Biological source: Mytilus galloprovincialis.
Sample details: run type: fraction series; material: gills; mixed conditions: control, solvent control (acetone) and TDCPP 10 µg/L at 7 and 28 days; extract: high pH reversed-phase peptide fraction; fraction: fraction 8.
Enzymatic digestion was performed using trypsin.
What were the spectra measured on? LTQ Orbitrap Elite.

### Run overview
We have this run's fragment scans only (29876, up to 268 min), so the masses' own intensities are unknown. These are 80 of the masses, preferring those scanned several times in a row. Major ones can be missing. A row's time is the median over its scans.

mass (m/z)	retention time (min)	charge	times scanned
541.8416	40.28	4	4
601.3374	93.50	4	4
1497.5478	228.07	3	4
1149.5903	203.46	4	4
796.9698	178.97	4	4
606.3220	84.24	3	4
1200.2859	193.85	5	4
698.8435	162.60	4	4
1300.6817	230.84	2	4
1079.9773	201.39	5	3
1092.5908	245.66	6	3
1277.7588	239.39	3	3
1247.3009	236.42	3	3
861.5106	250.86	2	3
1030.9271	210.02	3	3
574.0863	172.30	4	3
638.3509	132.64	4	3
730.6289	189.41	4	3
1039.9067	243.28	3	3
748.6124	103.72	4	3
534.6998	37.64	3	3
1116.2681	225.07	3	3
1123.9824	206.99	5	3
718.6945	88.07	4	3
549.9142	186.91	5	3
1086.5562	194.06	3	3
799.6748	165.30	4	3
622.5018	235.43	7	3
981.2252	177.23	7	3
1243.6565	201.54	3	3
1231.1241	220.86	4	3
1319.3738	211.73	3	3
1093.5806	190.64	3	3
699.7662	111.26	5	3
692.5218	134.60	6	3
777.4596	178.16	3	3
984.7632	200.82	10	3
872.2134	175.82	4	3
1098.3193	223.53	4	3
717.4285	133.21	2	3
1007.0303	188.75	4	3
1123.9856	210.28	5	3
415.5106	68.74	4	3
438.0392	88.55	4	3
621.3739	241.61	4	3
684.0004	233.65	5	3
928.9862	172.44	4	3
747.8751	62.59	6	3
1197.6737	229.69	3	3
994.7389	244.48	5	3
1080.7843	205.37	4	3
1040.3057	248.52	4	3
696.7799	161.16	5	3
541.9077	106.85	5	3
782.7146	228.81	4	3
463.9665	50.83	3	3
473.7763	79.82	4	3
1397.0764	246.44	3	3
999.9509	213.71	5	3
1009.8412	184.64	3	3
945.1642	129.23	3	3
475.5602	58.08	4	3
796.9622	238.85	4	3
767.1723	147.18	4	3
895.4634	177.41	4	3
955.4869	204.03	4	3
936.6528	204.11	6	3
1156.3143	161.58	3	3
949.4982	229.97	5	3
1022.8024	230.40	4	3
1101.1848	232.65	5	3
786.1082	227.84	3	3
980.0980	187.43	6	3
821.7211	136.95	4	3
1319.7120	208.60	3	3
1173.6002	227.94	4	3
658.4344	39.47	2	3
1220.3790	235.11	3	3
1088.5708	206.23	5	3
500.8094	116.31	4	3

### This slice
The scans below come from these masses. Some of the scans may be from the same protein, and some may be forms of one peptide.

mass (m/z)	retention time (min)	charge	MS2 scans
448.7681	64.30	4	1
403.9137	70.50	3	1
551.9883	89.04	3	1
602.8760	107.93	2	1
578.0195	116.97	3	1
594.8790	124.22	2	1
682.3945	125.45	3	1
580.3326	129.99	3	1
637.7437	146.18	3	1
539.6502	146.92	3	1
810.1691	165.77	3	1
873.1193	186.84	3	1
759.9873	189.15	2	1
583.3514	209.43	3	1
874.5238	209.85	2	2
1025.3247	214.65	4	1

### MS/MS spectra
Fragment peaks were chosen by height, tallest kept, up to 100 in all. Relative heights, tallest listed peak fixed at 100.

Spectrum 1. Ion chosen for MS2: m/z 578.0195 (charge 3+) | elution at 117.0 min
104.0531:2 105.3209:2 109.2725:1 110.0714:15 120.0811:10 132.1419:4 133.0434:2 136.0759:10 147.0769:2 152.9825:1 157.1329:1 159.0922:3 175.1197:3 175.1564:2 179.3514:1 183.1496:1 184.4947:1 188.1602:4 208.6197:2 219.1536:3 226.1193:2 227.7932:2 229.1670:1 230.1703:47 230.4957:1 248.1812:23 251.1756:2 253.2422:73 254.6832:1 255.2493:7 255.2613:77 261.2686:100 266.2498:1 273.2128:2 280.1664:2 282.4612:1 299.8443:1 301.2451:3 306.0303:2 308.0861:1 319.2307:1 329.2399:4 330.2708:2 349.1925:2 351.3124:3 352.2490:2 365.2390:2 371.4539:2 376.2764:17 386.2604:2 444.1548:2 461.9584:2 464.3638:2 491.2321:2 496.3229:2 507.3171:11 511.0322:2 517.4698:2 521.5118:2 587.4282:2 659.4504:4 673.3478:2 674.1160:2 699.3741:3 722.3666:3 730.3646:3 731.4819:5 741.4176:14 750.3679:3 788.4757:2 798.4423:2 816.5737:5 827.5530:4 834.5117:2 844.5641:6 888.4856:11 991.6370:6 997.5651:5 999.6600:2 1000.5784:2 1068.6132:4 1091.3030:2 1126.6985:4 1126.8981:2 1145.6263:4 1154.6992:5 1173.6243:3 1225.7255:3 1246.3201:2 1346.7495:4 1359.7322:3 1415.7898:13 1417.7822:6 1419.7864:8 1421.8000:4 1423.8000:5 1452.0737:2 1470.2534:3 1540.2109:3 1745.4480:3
Assignment: [TMT6plex]-K[TMT6plex]GSIFYAMK[TMT6plex]
Est. probability: 99%
Competing matches: n/a
Source protein: Stress-induced-phosphoprotein 1 (MGAL_10B006565, A0A8B6HJH3)
Identified fragments:
| m/z | ion |
|---|---|
| 104.05 | Imm-M |
| 120.08 | Imm-F |
| 136.08 | Imm-Y |
| 230.17 | cleaved tag |
| 376.28 | y1 |
| 496.32 | b5++ |
| 507.32 | y2 |
| 587.43 | b1 |
| 731.48 | b3 |
| 741.42 | y4 |
| 816.57 | a4 |
| 844.56 | b4 |
| 888.49 | y5 |
| 991.64 | b5 |
| 1126.70 | a6 |
| 1145.63 | y8 |
| 1154.70 | b6 |
| 1225.73 | b7 |

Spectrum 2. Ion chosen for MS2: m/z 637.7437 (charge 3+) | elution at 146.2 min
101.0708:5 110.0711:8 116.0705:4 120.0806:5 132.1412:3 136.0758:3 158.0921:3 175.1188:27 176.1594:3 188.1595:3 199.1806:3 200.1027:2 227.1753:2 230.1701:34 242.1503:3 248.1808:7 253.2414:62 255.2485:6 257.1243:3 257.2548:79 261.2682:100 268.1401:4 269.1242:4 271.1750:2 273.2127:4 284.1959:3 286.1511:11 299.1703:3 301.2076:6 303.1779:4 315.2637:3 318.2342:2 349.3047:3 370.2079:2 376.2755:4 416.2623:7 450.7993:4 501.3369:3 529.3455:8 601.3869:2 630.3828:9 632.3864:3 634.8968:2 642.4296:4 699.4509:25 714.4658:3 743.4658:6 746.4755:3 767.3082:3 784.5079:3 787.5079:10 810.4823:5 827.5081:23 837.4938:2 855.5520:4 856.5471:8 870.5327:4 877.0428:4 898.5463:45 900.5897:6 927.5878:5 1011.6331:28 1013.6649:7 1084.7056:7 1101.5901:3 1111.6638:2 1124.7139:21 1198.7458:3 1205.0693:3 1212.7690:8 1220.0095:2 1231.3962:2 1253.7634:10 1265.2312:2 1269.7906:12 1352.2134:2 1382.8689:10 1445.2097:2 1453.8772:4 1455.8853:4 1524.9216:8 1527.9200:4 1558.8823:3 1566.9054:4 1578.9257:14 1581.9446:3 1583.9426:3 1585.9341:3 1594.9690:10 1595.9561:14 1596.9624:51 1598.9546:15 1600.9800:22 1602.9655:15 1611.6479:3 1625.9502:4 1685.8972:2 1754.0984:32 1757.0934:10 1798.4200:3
Assignment: [TMT6plex]-AK[TMT6plex]ELLAQGLLLQR
Est. probability: 99%
Competing matches: n/a
Source protein: Eukaryotic translation initiation factor 3 subunit C (MGAL_10B020145, A0A8B6D4L3)
Identified fragments:
| m/z | ion |
|---|---|
| 101.07 | Imm-Q |
| 158.09 | y1-NH3 |
| 175.12 | y1 |
| 230.17 | cleaved tag |
| 257.12 | int. AQG |
| 273.21 | a1 |
| 284.20 | int. GLL |
| 286.15 | y2-NH3 |
| 299.17 | int. QGL |
| 301.21 | b1 |
| 303.18 | y2 |
| 370.21 | int. LAQG |
| 416.26 | y3 |
| 450.80 | b4++ |
| 529.35 | y4 |
| 642.43 | y5 |
| 699.45 | y6 |
| 787.51 | b3 |
| 810.48 | y7-NH3 |
| 827.51 | y7 |
| 898.55 | y8 |
| 900.59 | b4 |
| 1011.63 | y9 |
| 1084.71 | b6 |
| 1124.71 | y10 |
| 1212.77 | b7 |
| 1253.76 | y11 |
| 1269.79 | b8 |
| 1382.87 | b9 |

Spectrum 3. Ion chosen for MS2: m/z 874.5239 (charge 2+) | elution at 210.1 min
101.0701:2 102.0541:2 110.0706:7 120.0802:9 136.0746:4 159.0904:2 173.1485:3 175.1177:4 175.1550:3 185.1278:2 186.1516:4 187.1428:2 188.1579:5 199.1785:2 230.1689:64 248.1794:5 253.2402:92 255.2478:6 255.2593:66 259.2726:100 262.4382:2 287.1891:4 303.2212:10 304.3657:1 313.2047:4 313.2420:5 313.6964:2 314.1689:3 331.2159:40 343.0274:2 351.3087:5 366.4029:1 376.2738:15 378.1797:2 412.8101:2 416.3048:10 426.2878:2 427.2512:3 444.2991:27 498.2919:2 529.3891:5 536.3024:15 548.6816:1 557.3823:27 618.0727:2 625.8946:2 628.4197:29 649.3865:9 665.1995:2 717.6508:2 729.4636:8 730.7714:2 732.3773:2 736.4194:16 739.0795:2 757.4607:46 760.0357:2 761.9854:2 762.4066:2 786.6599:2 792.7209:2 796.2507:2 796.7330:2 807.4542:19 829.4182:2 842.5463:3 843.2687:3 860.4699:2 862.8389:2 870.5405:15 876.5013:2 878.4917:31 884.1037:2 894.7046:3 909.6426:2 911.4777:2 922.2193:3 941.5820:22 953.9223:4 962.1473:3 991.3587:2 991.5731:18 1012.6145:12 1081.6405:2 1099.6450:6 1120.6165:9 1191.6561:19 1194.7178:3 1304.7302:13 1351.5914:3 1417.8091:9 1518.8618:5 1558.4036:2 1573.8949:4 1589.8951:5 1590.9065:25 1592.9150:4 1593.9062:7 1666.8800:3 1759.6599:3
Assignment: [TMT6plex]-TILAEIAASLC[Carbamidomethyl]K[TMT6plex]
Est. probability: 99%
Competing matches: n/a
Source protein: Uncharacterized protein (MGAL_10B005637, A0A8B6FYG0)
Identified fragments:
| m/z | ion |
|---|---|
| 102.05 | Imm-E |
| 185.13 | int. LA |
| 230.17 | cleaved tag |
| 303.22 | a1 |
| 314.17 | int. LAE |
| 331.22 | b1 |
| 376.27 | y1 |
| 416.30 | a2 |
| 426.29 | b2-H2O |
| 427.25 | int. ILAE |
| 444.30 | b2 |
| 529.39 | a3 |
| 536.30 | y2 |
| 557.38 | b3 |
| 628.42 | b4 |
| 649.39 | y3 |
| 729.46 | a5 |
| 736.42 | y4 |
| 757.46 | b5 |
| 807.45 | y5 |
| 842.55 | a6 |
| 870.54 | b6 |
| 878.49 | y6 |
| 941.58 | b7 |
| 991.57 | y7 |
| 1012.61 | b8 |
| 1081.64 | b9-H2O |
| 1099.65 | b9 |
| 1120.62 | y8 |
| 1191.66 | y9 |
| 1194.72 | b10-H2O |
| 1304.73 | y10 |
| 1417.81 | y11 |

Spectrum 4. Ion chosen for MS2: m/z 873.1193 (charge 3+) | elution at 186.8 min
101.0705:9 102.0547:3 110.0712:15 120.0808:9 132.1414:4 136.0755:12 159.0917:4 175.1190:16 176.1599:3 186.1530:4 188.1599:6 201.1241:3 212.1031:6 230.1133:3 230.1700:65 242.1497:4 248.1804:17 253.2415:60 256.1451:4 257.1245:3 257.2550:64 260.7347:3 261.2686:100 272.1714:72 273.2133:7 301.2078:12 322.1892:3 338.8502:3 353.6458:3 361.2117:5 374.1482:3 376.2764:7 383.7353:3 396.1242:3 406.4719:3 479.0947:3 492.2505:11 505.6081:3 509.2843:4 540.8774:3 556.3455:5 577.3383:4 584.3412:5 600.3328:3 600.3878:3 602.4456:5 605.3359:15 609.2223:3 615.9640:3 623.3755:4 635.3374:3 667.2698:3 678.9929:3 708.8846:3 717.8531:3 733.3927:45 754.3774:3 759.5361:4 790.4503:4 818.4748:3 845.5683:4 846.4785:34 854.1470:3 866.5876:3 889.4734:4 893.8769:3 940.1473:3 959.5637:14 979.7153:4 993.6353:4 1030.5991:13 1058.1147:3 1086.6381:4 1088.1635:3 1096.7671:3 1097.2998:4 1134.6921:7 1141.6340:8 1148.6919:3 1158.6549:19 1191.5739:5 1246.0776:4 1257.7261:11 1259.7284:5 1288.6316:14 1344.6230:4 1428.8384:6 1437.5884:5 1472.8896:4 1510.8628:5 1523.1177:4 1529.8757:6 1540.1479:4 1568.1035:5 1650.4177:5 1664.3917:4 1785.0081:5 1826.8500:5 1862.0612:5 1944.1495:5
Assignment: [TMT6plex]-MMIQLLQQNPNSLQSFQDPR
Est. probability: 99%
Competing matches: n/a
Source protein: Stress-induced-phosphoprotein 1 (MGAL_10B006565, A0A8B6HJH3)
Identified fragments:
| m/z | ion |
|---|---|
| 101.07 | Imm-Q |
| 120.08 | Imm-F |
| 175.12 | y1 |
| 230.17 | cleaved tag |
| 272.17 | y2 |
| 361.21 | b1 |
| 492.25 | b2 |
| 577.34 | a3 |
| 605.34 | b3 |
| 733.39 | b4 |
| 846.48 | b5 |
| 959.56 | b6 |
| 1191.57 | y10 |
| 1288.63 | y11 |

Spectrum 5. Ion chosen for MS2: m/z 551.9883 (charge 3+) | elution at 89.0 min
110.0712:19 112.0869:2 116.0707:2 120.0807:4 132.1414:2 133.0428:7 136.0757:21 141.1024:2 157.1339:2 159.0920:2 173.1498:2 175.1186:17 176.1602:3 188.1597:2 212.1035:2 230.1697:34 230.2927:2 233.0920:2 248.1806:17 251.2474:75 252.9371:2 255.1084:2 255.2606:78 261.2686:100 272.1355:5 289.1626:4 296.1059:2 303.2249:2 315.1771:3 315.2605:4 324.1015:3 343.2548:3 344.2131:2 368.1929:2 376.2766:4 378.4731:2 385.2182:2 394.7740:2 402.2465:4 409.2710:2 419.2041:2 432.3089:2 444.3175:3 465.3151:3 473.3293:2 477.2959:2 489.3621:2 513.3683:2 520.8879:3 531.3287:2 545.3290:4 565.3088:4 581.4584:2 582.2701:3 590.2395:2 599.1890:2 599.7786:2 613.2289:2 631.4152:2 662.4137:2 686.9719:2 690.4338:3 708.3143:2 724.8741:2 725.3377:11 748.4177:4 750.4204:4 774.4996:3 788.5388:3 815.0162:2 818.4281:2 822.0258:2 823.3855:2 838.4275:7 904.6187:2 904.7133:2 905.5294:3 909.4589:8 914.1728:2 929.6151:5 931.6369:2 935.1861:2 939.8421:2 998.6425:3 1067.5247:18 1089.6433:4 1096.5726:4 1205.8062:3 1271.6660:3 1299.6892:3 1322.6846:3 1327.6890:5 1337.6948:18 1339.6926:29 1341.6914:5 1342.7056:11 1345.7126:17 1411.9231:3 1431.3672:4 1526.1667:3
Assignment: [TMT6plex]-K[TMT6plex]GTALC[Carbamidomethyl]YLNR
Est. probability: 99%
Competing matches: n/a
Source protein: Stress-induced-phosphoprotein 1 (MGAL_10B006565, A0A8B6HJH3)
Identified fragments:
| m/z | ion |
|---|---|
| 112.09 | Imm-R-NH3 |
| 133.04 | Imm-C(cam) |
| 136.08 | Imm-Y |
| 175.12 | y1 |
| 230.17 | cleaved tag |
| 272.14 | y2-NH3 |
| 289.16 | y2 |
| 385.22 | y3-NH3 |
| 402.25 | y3 |
| 465.32 | b5++ |
| 545.33 | b6++ |
| 565.31 | y4 |
| 708.31 | y5-NH3 |
| 725.34 | y5 |
| 838.43 | y6 |
| 909.46 | y7 |
| 929.62 | b5 |
| 1067.52 | y9 |
| 1089.64 | b6 |

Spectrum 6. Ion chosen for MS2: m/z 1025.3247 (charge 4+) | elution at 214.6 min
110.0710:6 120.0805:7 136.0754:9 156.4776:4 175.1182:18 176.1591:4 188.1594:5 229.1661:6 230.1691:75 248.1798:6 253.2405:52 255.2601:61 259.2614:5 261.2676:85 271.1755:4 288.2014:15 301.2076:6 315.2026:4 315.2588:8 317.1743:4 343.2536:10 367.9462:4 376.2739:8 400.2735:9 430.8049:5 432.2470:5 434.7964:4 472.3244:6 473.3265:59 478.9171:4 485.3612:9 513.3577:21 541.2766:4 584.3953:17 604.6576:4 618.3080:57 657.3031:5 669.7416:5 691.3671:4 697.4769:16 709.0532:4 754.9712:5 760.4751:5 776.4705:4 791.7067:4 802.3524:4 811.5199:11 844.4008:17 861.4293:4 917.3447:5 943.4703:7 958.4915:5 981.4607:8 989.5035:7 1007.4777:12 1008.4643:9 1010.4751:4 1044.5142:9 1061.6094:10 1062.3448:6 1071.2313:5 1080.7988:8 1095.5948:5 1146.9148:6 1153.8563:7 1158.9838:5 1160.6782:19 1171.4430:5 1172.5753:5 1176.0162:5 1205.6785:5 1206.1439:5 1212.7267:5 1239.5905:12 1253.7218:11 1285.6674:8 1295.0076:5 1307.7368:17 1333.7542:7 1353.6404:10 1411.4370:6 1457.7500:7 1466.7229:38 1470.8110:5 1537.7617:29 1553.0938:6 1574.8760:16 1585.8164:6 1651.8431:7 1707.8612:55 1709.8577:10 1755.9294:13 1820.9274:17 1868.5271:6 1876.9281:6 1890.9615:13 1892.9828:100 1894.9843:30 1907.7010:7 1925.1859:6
Assignment: [TMT6plex]-AMADPEVTQILK[TMT6plex]DPAMQLILQQMEK[TMT6plex]DPK[TMT6plex]
Est. probability: 99%
Competing matches: n/a
Source protein: Stress-induced-phosphoprotein 1 (MGAL_10B006565, A0A8B6HJH3)
Identified fragments:
| m/z | ion |
|---|---|
| 230.17 | cleaved tag |
| 301.21 | b1 |
| 376.27 | y1 |
| 432.25 | b2 |
| 473.33 | y2 |
| 618.31 | b4 |
| 844.40 | b6 |
| 943.47 | b7 |
| 1044.51 | b8 |
| 1172.58 | b9 |
| 1205.68 | y6 |
| 1206.14 | b18++ |
| 1285.67 | b10 |
| 1333.75 | y7 |
| 1574.88 | y9 |
| 1755.93 | b25++ |

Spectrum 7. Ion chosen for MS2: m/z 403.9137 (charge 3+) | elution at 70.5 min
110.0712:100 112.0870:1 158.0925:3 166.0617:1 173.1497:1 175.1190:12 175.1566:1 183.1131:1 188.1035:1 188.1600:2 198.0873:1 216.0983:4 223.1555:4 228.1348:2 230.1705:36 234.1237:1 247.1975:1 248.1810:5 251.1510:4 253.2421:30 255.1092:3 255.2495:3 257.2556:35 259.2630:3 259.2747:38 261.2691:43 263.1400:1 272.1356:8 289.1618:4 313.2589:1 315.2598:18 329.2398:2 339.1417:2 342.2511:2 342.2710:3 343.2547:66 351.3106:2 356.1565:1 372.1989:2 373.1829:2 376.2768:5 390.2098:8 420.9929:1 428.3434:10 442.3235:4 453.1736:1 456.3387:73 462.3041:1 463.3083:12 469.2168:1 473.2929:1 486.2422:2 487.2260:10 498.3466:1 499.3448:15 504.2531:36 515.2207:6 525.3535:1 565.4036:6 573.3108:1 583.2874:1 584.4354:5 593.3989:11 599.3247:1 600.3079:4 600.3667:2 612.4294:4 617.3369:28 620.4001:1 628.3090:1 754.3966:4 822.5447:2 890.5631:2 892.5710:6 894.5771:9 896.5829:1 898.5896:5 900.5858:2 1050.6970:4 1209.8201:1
Assignment: [TMT6plex]-LLHLNTNR
Est. probability: 99%
Competing matches: n/a
Source protein: MIR domain-containing protein (MGAL_10B055906, A0A8B6BQR5)
Identified fragments:
| m/z | ion |
|---|---|
| 110.07 | Imm-H |
| 112.09 | Imm-R-NH3 |
| 158.09 | y1-NH3 |
| 175.12 | y1 |
| 188.10 | int. NT-CO |
| 198.09 | int. NT-H2O |
| 216.10 | int. NT |
| 223.16 | int. LH-CO |
| 228.13 | int. LN |
| 230.17 | cleaved tag |
| 251.15 | int. LH |
| 272.14 | y2-NH3 |
| 289.16 | y2 |
| 315.26 | a1 |
| 343.25 | b1 |
| 372.20 | y3-H2O |
| 373.18 | y3-NH3 |
| 390.21 | y3 |
| 428.34 | a2 |
| 456.34 | b2 |
| 486.24 | y4-H2O |
| 487.23 | y4-NH3 |
| 504.25 | y4 |
| 565.40 | a3 |
| 593.40 | b3 |
| 599.32 | y5-H2O |
| 600.31 | y5-NH3 |
| 617.34 | y5 |
| 754.40 | y6 |

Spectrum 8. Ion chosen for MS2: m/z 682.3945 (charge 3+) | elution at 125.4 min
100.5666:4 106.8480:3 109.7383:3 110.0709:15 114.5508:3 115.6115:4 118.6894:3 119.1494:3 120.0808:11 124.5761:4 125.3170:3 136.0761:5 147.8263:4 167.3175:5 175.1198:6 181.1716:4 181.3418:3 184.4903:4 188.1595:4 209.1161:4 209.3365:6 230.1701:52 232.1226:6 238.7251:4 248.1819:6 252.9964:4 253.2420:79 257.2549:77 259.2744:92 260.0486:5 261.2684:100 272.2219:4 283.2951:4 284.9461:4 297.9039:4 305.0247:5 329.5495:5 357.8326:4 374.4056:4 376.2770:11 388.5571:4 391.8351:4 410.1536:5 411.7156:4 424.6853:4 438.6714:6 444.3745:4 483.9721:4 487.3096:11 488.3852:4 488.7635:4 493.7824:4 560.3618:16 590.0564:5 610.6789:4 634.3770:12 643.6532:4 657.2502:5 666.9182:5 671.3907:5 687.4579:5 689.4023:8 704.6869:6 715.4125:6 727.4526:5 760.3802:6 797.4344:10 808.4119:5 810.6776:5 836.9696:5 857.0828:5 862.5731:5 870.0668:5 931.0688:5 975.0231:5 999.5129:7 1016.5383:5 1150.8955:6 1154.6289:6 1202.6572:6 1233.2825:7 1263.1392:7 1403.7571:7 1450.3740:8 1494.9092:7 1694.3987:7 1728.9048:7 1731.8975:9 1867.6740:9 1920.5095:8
Assignment: [TMT6plex]-GSIFYAMK[TMT6plex]EPSK[TMT6plex]
Est. probability: 85%
Competing matches: n/a
Source protein: Stress-induced-phosphoprotein 1 (MGAL_10B006565, A0A8B6HJH3)
Identified fragments:
| m/z | ion |
|---|---|
| 120.08 | Imm-F |
| 136.08 | Imm-Y |
| 230.17 | cleaved tag |
| 376.28 | y1 |
| 487.31 | b3 |
| 560.36 | y3 |
| 634.38 | b4 |
| 671.39 | y4-H2O |
| 689.40 | y4 |
| 797.43 | b5 |
| 999.51 | b7 |

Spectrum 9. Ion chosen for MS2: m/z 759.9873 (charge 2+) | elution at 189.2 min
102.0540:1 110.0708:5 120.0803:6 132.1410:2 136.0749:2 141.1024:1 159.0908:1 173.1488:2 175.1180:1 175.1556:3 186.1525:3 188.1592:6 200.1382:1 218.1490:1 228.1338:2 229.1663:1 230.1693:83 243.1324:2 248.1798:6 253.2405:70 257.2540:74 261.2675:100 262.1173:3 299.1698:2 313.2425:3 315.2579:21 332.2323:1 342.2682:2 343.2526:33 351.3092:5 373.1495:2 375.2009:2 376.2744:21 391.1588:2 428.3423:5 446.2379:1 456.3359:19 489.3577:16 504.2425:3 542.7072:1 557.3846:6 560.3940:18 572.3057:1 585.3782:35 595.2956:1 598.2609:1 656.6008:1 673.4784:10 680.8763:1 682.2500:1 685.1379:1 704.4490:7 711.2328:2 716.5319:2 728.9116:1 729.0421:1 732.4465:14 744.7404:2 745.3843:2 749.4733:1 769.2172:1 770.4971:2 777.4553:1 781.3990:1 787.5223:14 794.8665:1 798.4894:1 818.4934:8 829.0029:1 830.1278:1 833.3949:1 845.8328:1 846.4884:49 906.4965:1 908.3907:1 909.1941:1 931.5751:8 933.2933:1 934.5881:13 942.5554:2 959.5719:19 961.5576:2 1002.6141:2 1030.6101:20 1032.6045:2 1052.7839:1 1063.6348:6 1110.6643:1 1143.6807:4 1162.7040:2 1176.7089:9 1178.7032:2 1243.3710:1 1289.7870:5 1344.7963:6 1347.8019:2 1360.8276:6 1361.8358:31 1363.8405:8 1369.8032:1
Assignment: [TMT6plex]-LLEFNLALK[TMT6plex]
Est. probability: 99%
Competing matches: n/a
Source protein: Stress-induced-phosphoprotein 1 (MGAL_10B006565, A0A8B6HJH3)
Identified fragments:
| m/z | ion |
|---|---|
| 102.05 | Imm-E |
| 120.08 | Imm-F |
| 230.17 | cleaved tag |
| 299.17 | int. NLA |
| 315.26 | a1 |
| 343.25 | b1 |
| 373.15 | int. EFN-H2O |
| 375.20 | int. FNL |
| 376.27 | y1 |
| 391.16 | int. EFN |
| 428.34 | a2 |
| 446.24 | int. FNLA |
| 456.34 | b2 |
| 489.36 | y2 |
| 504.24 | int. LEFN |
| 557.38 | a3 |
| 560.39 | y3 |
| 585.38 | b3 |
| 673.48 | y4 |
| 704.45 | a4 |
| 732.45 | b4 |
| 770.50 | y5-NH3 |
| 787.52 | y5 |
| 818.49 | a5 |
| 846.49 | b5 |
| 931.58 | a6 |
| 934.59 | y6 |
| 959.57 | b6 |
| 1002.61 | a7 |
| 1030.61 | b7 |
| 1063.63 | y7 |
| 1176.71 | y8 |

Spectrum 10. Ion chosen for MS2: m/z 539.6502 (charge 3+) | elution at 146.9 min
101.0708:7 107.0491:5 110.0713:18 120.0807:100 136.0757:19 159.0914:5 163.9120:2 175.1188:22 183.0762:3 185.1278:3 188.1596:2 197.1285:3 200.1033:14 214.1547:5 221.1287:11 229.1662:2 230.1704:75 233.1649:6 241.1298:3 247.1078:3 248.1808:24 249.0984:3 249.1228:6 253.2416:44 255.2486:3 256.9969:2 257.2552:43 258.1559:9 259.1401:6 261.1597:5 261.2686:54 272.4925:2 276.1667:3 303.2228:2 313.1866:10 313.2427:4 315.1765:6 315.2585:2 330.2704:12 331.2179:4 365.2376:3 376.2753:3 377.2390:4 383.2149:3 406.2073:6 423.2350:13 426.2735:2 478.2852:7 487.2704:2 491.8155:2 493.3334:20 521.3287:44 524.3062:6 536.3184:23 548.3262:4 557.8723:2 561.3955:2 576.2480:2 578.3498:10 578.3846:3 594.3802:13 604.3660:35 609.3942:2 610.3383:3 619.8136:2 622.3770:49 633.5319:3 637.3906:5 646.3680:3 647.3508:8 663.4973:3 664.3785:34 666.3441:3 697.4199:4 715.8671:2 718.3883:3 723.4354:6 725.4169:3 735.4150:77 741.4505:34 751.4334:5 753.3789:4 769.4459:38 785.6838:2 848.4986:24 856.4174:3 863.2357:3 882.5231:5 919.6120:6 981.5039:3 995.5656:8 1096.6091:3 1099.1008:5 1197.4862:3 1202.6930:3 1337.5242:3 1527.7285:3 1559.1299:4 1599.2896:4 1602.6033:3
Assignment: K[TMT6plex]YTFIAQLFTR
Est. probability: 99%
Competing matches: n/a
Source protein: Uncharacterized protein (MGAL_10B005637, A0A8B6FYG0)
Identified fragments:
| m/z | ion |
|---|---|
| 101.07 | Imm-Q |
| 120.08 | Imm-F |
| 136.08 | Imm-Y |
| 175.12 | y1 |
| 185.13 | int. IA |
| 200.10 | int. AQ |
| 221.13 | int. TF-CO |
| 230.17 | cleaved tag |
| 233.16 | int. FI-CO |
| 249.12 | int. TF |
| 258.16 | y2-H2O |
| 259.14 | y2-NH3 |
| 261.16 | int. FI |
| 276.17 | y2 |
| 313.19 | int. IAQ |
| 330.27 | a1 |
| 406.21 | y3-NH3 |
| 423.24 | y3 |
| 426.27 | int. IAQL |
| 493.33 | a2 |
| 521.33 | b2 |
| 536.32 | y4 |
| 594.38 | a3 |
| 604.37 | b3-H2O |
| 622.38 | b3 |
| 646.37 | y5-H2O |
| 647.35 | y5-NH3 |
| 664.38 | y5 |
| 718.39 | y6-NH3 |
| 735.42 | y6 |
| 741.45 | a4 |
| 751.43 | b4-H2O |
| 769.45 | b4 |
| 848.50 | y7 |
| 882.52 | b5 |
| 995.57 | y8 |
| 1096.61 | y9 |

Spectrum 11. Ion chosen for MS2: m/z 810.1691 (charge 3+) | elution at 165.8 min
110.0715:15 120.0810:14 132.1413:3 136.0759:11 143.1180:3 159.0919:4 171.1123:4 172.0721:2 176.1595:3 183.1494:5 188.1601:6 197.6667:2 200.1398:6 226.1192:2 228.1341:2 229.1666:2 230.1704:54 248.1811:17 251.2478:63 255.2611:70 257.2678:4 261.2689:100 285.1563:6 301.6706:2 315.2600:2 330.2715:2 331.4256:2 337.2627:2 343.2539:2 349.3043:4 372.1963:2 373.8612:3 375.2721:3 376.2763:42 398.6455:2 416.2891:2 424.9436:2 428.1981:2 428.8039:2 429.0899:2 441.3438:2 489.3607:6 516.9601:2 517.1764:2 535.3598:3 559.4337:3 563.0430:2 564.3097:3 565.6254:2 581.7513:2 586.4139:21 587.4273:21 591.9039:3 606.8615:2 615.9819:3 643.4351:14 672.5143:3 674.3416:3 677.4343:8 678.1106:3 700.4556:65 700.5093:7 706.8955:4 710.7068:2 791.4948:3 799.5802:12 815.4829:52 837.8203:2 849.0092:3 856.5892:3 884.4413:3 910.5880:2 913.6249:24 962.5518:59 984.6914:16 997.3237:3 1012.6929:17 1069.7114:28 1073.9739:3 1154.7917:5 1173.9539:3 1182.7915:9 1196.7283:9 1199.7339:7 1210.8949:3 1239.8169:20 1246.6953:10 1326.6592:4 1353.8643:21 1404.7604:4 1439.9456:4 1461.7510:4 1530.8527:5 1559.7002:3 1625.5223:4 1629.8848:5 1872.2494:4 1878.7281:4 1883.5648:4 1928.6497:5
Assignment: [TMT6plex]-K[TMT6plex]IVGGVGLGNIFDGGPIK[TMT6plex]
Est. probability: 99%
Competing matches: n/a
Source protein: CD2-associated protein (MGAL_10B038429, A0A8B6DVJ3)
Identified fragments:
| m/z | ion |
|---|---|
| 120.08 | Imm-F |
| 143.12 | int. GL-CO |
| 171.11 | int. GL |
| 172.07 | int. GN |
| 200.14 | int. NI-CO |
| 228.13 | int. NI |
| 230.17 | cleaved tag |
| 285.16 | int. LGN |
| 376.28 | y1 |
| 428.80 | b4++ |
| 489.36 | y2 |
| 535.36 | b7++ |
| 559.43 | a1 |
| 586.41 | y3 |
| 587.43 | b1 |
| 591.90 | b8++ |
| 643.44 | y4 |
| 672.51 | a2 |
| 677.43 | b10++ |
| 700.46 | y5 |
| 700.51 | b2 |
| 799.58 | b3 |
| 815.48 | y6 |
| 913.62 | b5 |
| 962.55 | y7 |
| 984.69 | a6 |
| 1012.69 | b6 |
| 1069.71 | b7 |
| 1182.79 | b8 |
| 1239.82 | b9 |
| 1246.70 | y10 |
| 1353.86 | b10 |

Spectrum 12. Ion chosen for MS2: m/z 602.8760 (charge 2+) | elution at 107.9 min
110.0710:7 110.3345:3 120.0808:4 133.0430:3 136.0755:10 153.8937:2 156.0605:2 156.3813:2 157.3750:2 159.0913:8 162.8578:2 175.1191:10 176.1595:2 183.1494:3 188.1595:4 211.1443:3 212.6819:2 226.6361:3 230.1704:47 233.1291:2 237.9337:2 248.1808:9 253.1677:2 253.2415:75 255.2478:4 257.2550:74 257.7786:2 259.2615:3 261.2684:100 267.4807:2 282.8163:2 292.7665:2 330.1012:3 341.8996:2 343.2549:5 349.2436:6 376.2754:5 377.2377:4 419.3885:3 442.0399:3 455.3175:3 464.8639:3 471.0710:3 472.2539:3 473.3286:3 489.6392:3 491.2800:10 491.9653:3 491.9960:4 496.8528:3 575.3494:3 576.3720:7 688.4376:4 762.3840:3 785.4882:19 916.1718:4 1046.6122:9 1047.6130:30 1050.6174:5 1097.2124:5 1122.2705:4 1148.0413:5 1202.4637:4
Assignment: unassigned

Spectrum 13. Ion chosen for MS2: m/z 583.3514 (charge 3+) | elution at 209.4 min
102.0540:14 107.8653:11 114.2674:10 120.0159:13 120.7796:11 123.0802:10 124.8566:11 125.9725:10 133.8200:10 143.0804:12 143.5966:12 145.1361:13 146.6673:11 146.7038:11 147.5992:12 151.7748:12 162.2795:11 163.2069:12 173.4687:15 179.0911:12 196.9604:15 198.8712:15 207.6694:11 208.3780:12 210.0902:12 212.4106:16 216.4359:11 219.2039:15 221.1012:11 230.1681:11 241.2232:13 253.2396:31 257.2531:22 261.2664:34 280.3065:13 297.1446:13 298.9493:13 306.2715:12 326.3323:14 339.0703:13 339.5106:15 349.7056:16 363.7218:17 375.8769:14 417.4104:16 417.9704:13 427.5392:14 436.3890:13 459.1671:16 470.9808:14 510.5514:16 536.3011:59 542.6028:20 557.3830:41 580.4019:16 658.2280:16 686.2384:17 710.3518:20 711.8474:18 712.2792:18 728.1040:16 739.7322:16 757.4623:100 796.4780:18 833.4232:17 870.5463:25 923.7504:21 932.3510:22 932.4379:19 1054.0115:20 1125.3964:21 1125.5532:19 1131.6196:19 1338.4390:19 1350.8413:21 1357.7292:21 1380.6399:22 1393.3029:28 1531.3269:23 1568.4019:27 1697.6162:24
Same neutral mass as scan 3, at another charge. Recurring here: that scan's b3, b5, b6 and y2.
Assignment: [TMT6plex]-TILAEIAASLC[Carbamidomethyl]K[TMT6plex]
Est. probability: 90%
Competing matches: n/a
Source protein: Uncharacterized protein (MGAL_10B005637, A0A8B6FYG0)
Identified fragments:
| m/z | ion |
|---|---|
| 102.05 | Imm-E |
| 230.17 | cleaved tag |
| 536.30 | y2 |
| 557.38 | b3 |
| 757.46 | b5 |
| 870.55 | b6 |

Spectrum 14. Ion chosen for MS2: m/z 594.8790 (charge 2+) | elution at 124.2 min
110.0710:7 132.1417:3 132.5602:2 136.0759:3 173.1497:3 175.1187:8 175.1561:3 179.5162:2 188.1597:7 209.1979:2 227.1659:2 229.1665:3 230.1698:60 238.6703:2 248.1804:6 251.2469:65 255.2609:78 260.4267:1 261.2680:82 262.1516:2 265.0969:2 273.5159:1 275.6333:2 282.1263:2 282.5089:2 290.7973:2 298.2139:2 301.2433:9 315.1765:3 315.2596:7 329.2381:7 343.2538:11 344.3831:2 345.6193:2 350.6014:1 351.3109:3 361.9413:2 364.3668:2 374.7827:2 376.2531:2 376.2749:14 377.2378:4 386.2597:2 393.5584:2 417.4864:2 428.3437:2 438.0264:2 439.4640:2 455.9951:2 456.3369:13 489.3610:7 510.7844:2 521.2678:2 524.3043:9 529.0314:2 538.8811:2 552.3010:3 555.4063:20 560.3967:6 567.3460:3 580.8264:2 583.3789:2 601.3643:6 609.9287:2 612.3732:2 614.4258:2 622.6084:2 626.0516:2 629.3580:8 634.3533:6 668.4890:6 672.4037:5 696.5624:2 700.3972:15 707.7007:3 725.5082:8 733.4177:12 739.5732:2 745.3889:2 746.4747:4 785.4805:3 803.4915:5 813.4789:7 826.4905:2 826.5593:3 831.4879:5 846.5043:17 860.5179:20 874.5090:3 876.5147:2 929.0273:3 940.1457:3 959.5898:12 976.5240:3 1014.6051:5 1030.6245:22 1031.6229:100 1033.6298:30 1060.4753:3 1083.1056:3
Assignment: [TMT6plex]-VGGWALK[TMT6plex]
Est. probability: 90%
Competing matches: n/a
Source protein: Uncharacterized protein (MGAL_10B004155, A0A8B6H9Y8)
Identified fragments:
| m/z | ion |
|---|---|
| 230.17 | cleaved tag |
| 301.24 | a1 |
| 329.24 | b1 |
| 376.27 | y1 |
| 386.26 | b2 |
| 489.36 | y2 |
| 560.40 | y3 |
| 601.36 | a4 |
| 629.36 | b4 |
| 672.40 | a5 |
| 700.40 | b5 |
| 746.47 | y4 |
| 785.48 | a6 |
| 803.49 | y5 |
| 813.48 | b6 |
| 860.52 | y6 |

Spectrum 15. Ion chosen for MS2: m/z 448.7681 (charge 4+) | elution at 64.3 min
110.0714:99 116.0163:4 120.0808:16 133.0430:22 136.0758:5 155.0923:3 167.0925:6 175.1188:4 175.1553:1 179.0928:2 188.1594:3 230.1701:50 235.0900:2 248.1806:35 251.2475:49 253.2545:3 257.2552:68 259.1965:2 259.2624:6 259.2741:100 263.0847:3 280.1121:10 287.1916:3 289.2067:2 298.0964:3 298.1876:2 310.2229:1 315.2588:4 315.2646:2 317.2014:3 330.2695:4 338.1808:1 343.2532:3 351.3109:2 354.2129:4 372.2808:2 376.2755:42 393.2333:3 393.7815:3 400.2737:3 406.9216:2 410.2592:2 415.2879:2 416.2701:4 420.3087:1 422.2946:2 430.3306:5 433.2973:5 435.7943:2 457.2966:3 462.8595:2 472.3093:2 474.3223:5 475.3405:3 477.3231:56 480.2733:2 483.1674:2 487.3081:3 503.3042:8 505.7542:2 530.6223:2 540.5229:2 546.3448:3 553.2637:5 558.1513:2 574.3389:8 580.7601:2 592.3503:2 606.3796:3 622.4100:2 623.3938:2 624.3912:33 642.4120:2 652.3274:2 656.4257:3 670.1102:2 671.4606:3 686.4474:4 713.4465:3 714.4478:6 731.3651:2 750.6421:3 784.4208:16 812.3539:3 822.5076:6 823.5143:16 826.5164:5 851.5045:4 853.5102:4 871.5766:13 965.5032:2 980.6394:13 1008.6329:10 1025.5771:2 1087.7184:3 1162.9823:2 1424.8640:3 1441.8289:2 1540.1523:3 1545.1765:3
Assignment: [TMT6plex]-GLGK[TMT6plex]GHC[Carbamidomethyl]FTK[TMT6plex]
Est. probability: 99%
Competing matches: n/a
Source protein: Ribosomal protein L15 (MGAL_10B017926, A0A8B6GIJ9)
Identified fragments:
| m/z | ion |
|---|---|
| 110.07 | Imm-H |
| 120.08 | Imm-F |
| 133.04 | Imm-C(cam) |
| 230.17 | cleaved tag |
| 259.20 | a1 |
| 287.19 | b1 |
| 372.28 | a2 |
| 376.28 | y1 |
| 400.27 | b2 |
| 457.30 | b3 |
| 472.31 | int. GK[TMT6plex]G |
| 477.32 | y2 |
| 606.38 | y3-H2O |
| 624.39 | y3 |
| 784.42 | y4 |
| 871.58 | b5 |
| 980.64 | a6 |
| 1008.63 | b6 |

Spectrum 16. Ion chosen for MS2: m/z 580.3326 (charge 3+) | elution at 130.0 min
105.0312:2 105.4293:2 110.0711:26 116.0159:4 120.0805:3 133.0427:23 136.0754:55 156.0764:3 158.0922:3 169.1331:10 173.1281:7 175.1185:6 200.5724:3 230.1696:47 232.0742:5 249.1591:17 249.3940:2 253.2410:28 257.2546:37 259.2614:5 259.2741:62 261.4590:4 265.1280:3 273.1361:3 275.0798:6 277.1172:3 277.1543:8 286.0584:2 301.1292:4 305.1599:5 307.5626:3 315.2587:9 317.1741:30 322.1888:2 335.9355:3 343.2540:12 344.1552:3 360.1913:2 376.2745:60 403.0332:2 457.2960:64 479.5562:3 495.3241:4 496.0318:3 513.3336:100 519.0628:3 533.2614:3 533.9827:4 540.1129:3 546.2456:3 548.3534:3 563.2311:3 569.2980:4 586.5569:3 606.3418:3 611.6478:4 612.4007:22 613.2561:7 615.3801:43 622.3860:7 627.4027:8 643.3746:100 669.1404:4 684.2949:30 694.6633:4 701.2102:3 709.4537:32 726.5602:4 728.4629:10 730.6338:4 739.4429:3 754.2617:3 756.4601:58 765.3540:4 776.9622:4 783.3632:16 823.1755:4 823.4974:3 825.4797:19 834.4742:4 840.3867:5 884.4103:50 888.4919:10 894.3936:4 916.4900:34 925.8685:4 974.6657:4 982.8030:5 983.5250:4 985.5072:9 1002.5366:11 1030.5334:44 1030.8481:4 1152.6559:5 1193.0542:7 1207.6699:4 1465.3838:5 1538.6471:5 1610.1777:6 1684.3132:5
Assignment: [TMT6plex]-INWLC[Carbamidomethyl]NPVHK[TMT6plex]
Est. probability: 99%
Competing matches: n/a
Source protein: Ribosomal protein L15 (MGAL_10B017926, A0A8B6GIJ9)
Identified fragments:
| m/z | ion |
|---|---|
| 110.07 | Imm-H |
| 133.04 | Imm-C(cam) |
| 230.17 | cleaved tag |
| 273.14 | int. NW-CO |
| 275.08 | int. C[Carbamidomethyl]N |
| 301.13 | int. NW |
| 315.26 | a1 |
| 343.25 | b1 |
| 376.27 | y1 |
| 457.30 | b2 |
| 495.32 | y2-H2O |
| 513.33 | y2 |
| 612.40 | y3 |
| 615.38 | a3 |
| 643.37 | b3 |
| 709.45 | y4 |
| 728.46 | a4 |
| 756.46 | b4 |
| 823.50 | y5 |
| 888.49 | a5 |
| 916.49 | b5 |
| 983.53 | y6 |
| 1002.54 | a6 |
| 1030.53 | b6 |

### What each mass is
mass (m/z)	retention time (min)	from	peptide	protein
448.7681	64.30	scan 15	[TMT6plex]-GLGK[TMT6plex]GHC[Carbamidomethyl]FTK[TMT6plex]	Ribosomal protein L15 (A0A8B6GIJ9)
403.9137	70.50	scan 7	[TMT6plex]-LLHLNTNR	MIR domain-containing protein (A0A8B6BQR5)
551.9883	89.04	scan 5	[TMT6plex]-K[TMT6plex]GTALC[Carbamidomethyl]YLNR	Stress-induced-phosphoprotein 1 (A0A8B6HJH3)
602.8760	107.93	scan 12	no label	-
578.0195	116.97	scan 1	[TMT6plex]-K[TMT6plex]GSIFYAMK[TMT6plex]	Stress-induced-phosphoprotein 1 (A0A8B6HJH3)
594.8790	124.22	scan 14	[TMT6plex]-VGGWALK[TMT6plex]	Uncharacterized protein (A0A8B6H9Y8)
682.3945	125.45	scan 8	[TMT6plex]-GSIFYAMK[TMT6plex]EPSK[TMT6plex]	Stress-induced-phosphoprotein 1 (A0A8B6HJH3)
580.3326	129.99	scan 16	[TMT6plex]-INWLC[Carbamidomethyl]NPVHK[TMT6plex]	Ribosomal protein L15 (A0A8B6GIJ9)
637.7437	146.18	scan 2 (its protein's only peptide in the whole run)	[TMT6plex]-AK[TMT6plex]ELLAQGLLLQR	Eukaryotic translation initiation factor 3 subunit C (A0A8B6D4L3) (rests on one peptide)
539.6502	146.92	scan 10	K[TMT6plex]YTFIAQLFTR	Uncharacterized protein (A0A8B6FYG0)
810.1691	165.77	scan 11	[TMT6plex]-K[TMT6plex]IVGGVGLGNIFDGGPIK[TMT6plex]	CD2-associated protein (A0A8B6DVJ3)
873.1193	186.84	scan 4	[TMT6plex]-MMIQLLQQNPNSLQSFQDPR	Stress-induced-phosphoprotein 1 (A0A8B6HJH3)
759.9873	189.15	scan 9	[TMT6plex]-LLEFNLALK[TMT6plex]	Stress-induced-phosphoprotein 1 (A0A8B6HJH3)
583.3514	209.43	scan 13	[TMT6plex]-TILAEIAASLC[Carbamidomethyl]K[TMT6plex]	Uncharacterized protein (A0A8B6FYG0)
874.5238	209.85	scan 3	[TMT6plex]-TILAEIAASLC[Carbamidomethyl]K[TMT6plex]	Uncharacterized protein (A0A8B6FYG0)
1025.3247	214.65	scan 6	[TMT6plex]-AMADPEVTQILK[TMT6plex]DPAMQLILQQMEK[TMT6plex]DPK[TMT6plex]	Stress-induced-phosphoprotein 1 (A0A8B6HJH3)

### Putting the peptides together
- Scans 1, 4, 5, 6, 8 and 9: 6 peptides of Stress-induced-phosphoprotein 1 (MGAL_10B006565, A0A8B6HJH3). These scans cover residues 83-92, 163-182, 424-432, 451-463 and 503-530 of its 557 residues.
- Scans 3, 10 and 13: 2 peptides of Uncharacterized protein (MGAL_10B005637, A0A8B6FYG0). These scans cover residues 617-628 and 958-968 of its 1011 residues.
- Scans 15 and 16: 2 peptides of Ribosomal protein L15 (MGAL_10B017926, A0A8B6GIJ9). These scans cover residues 154-163 and 179-188 of its 210 residues.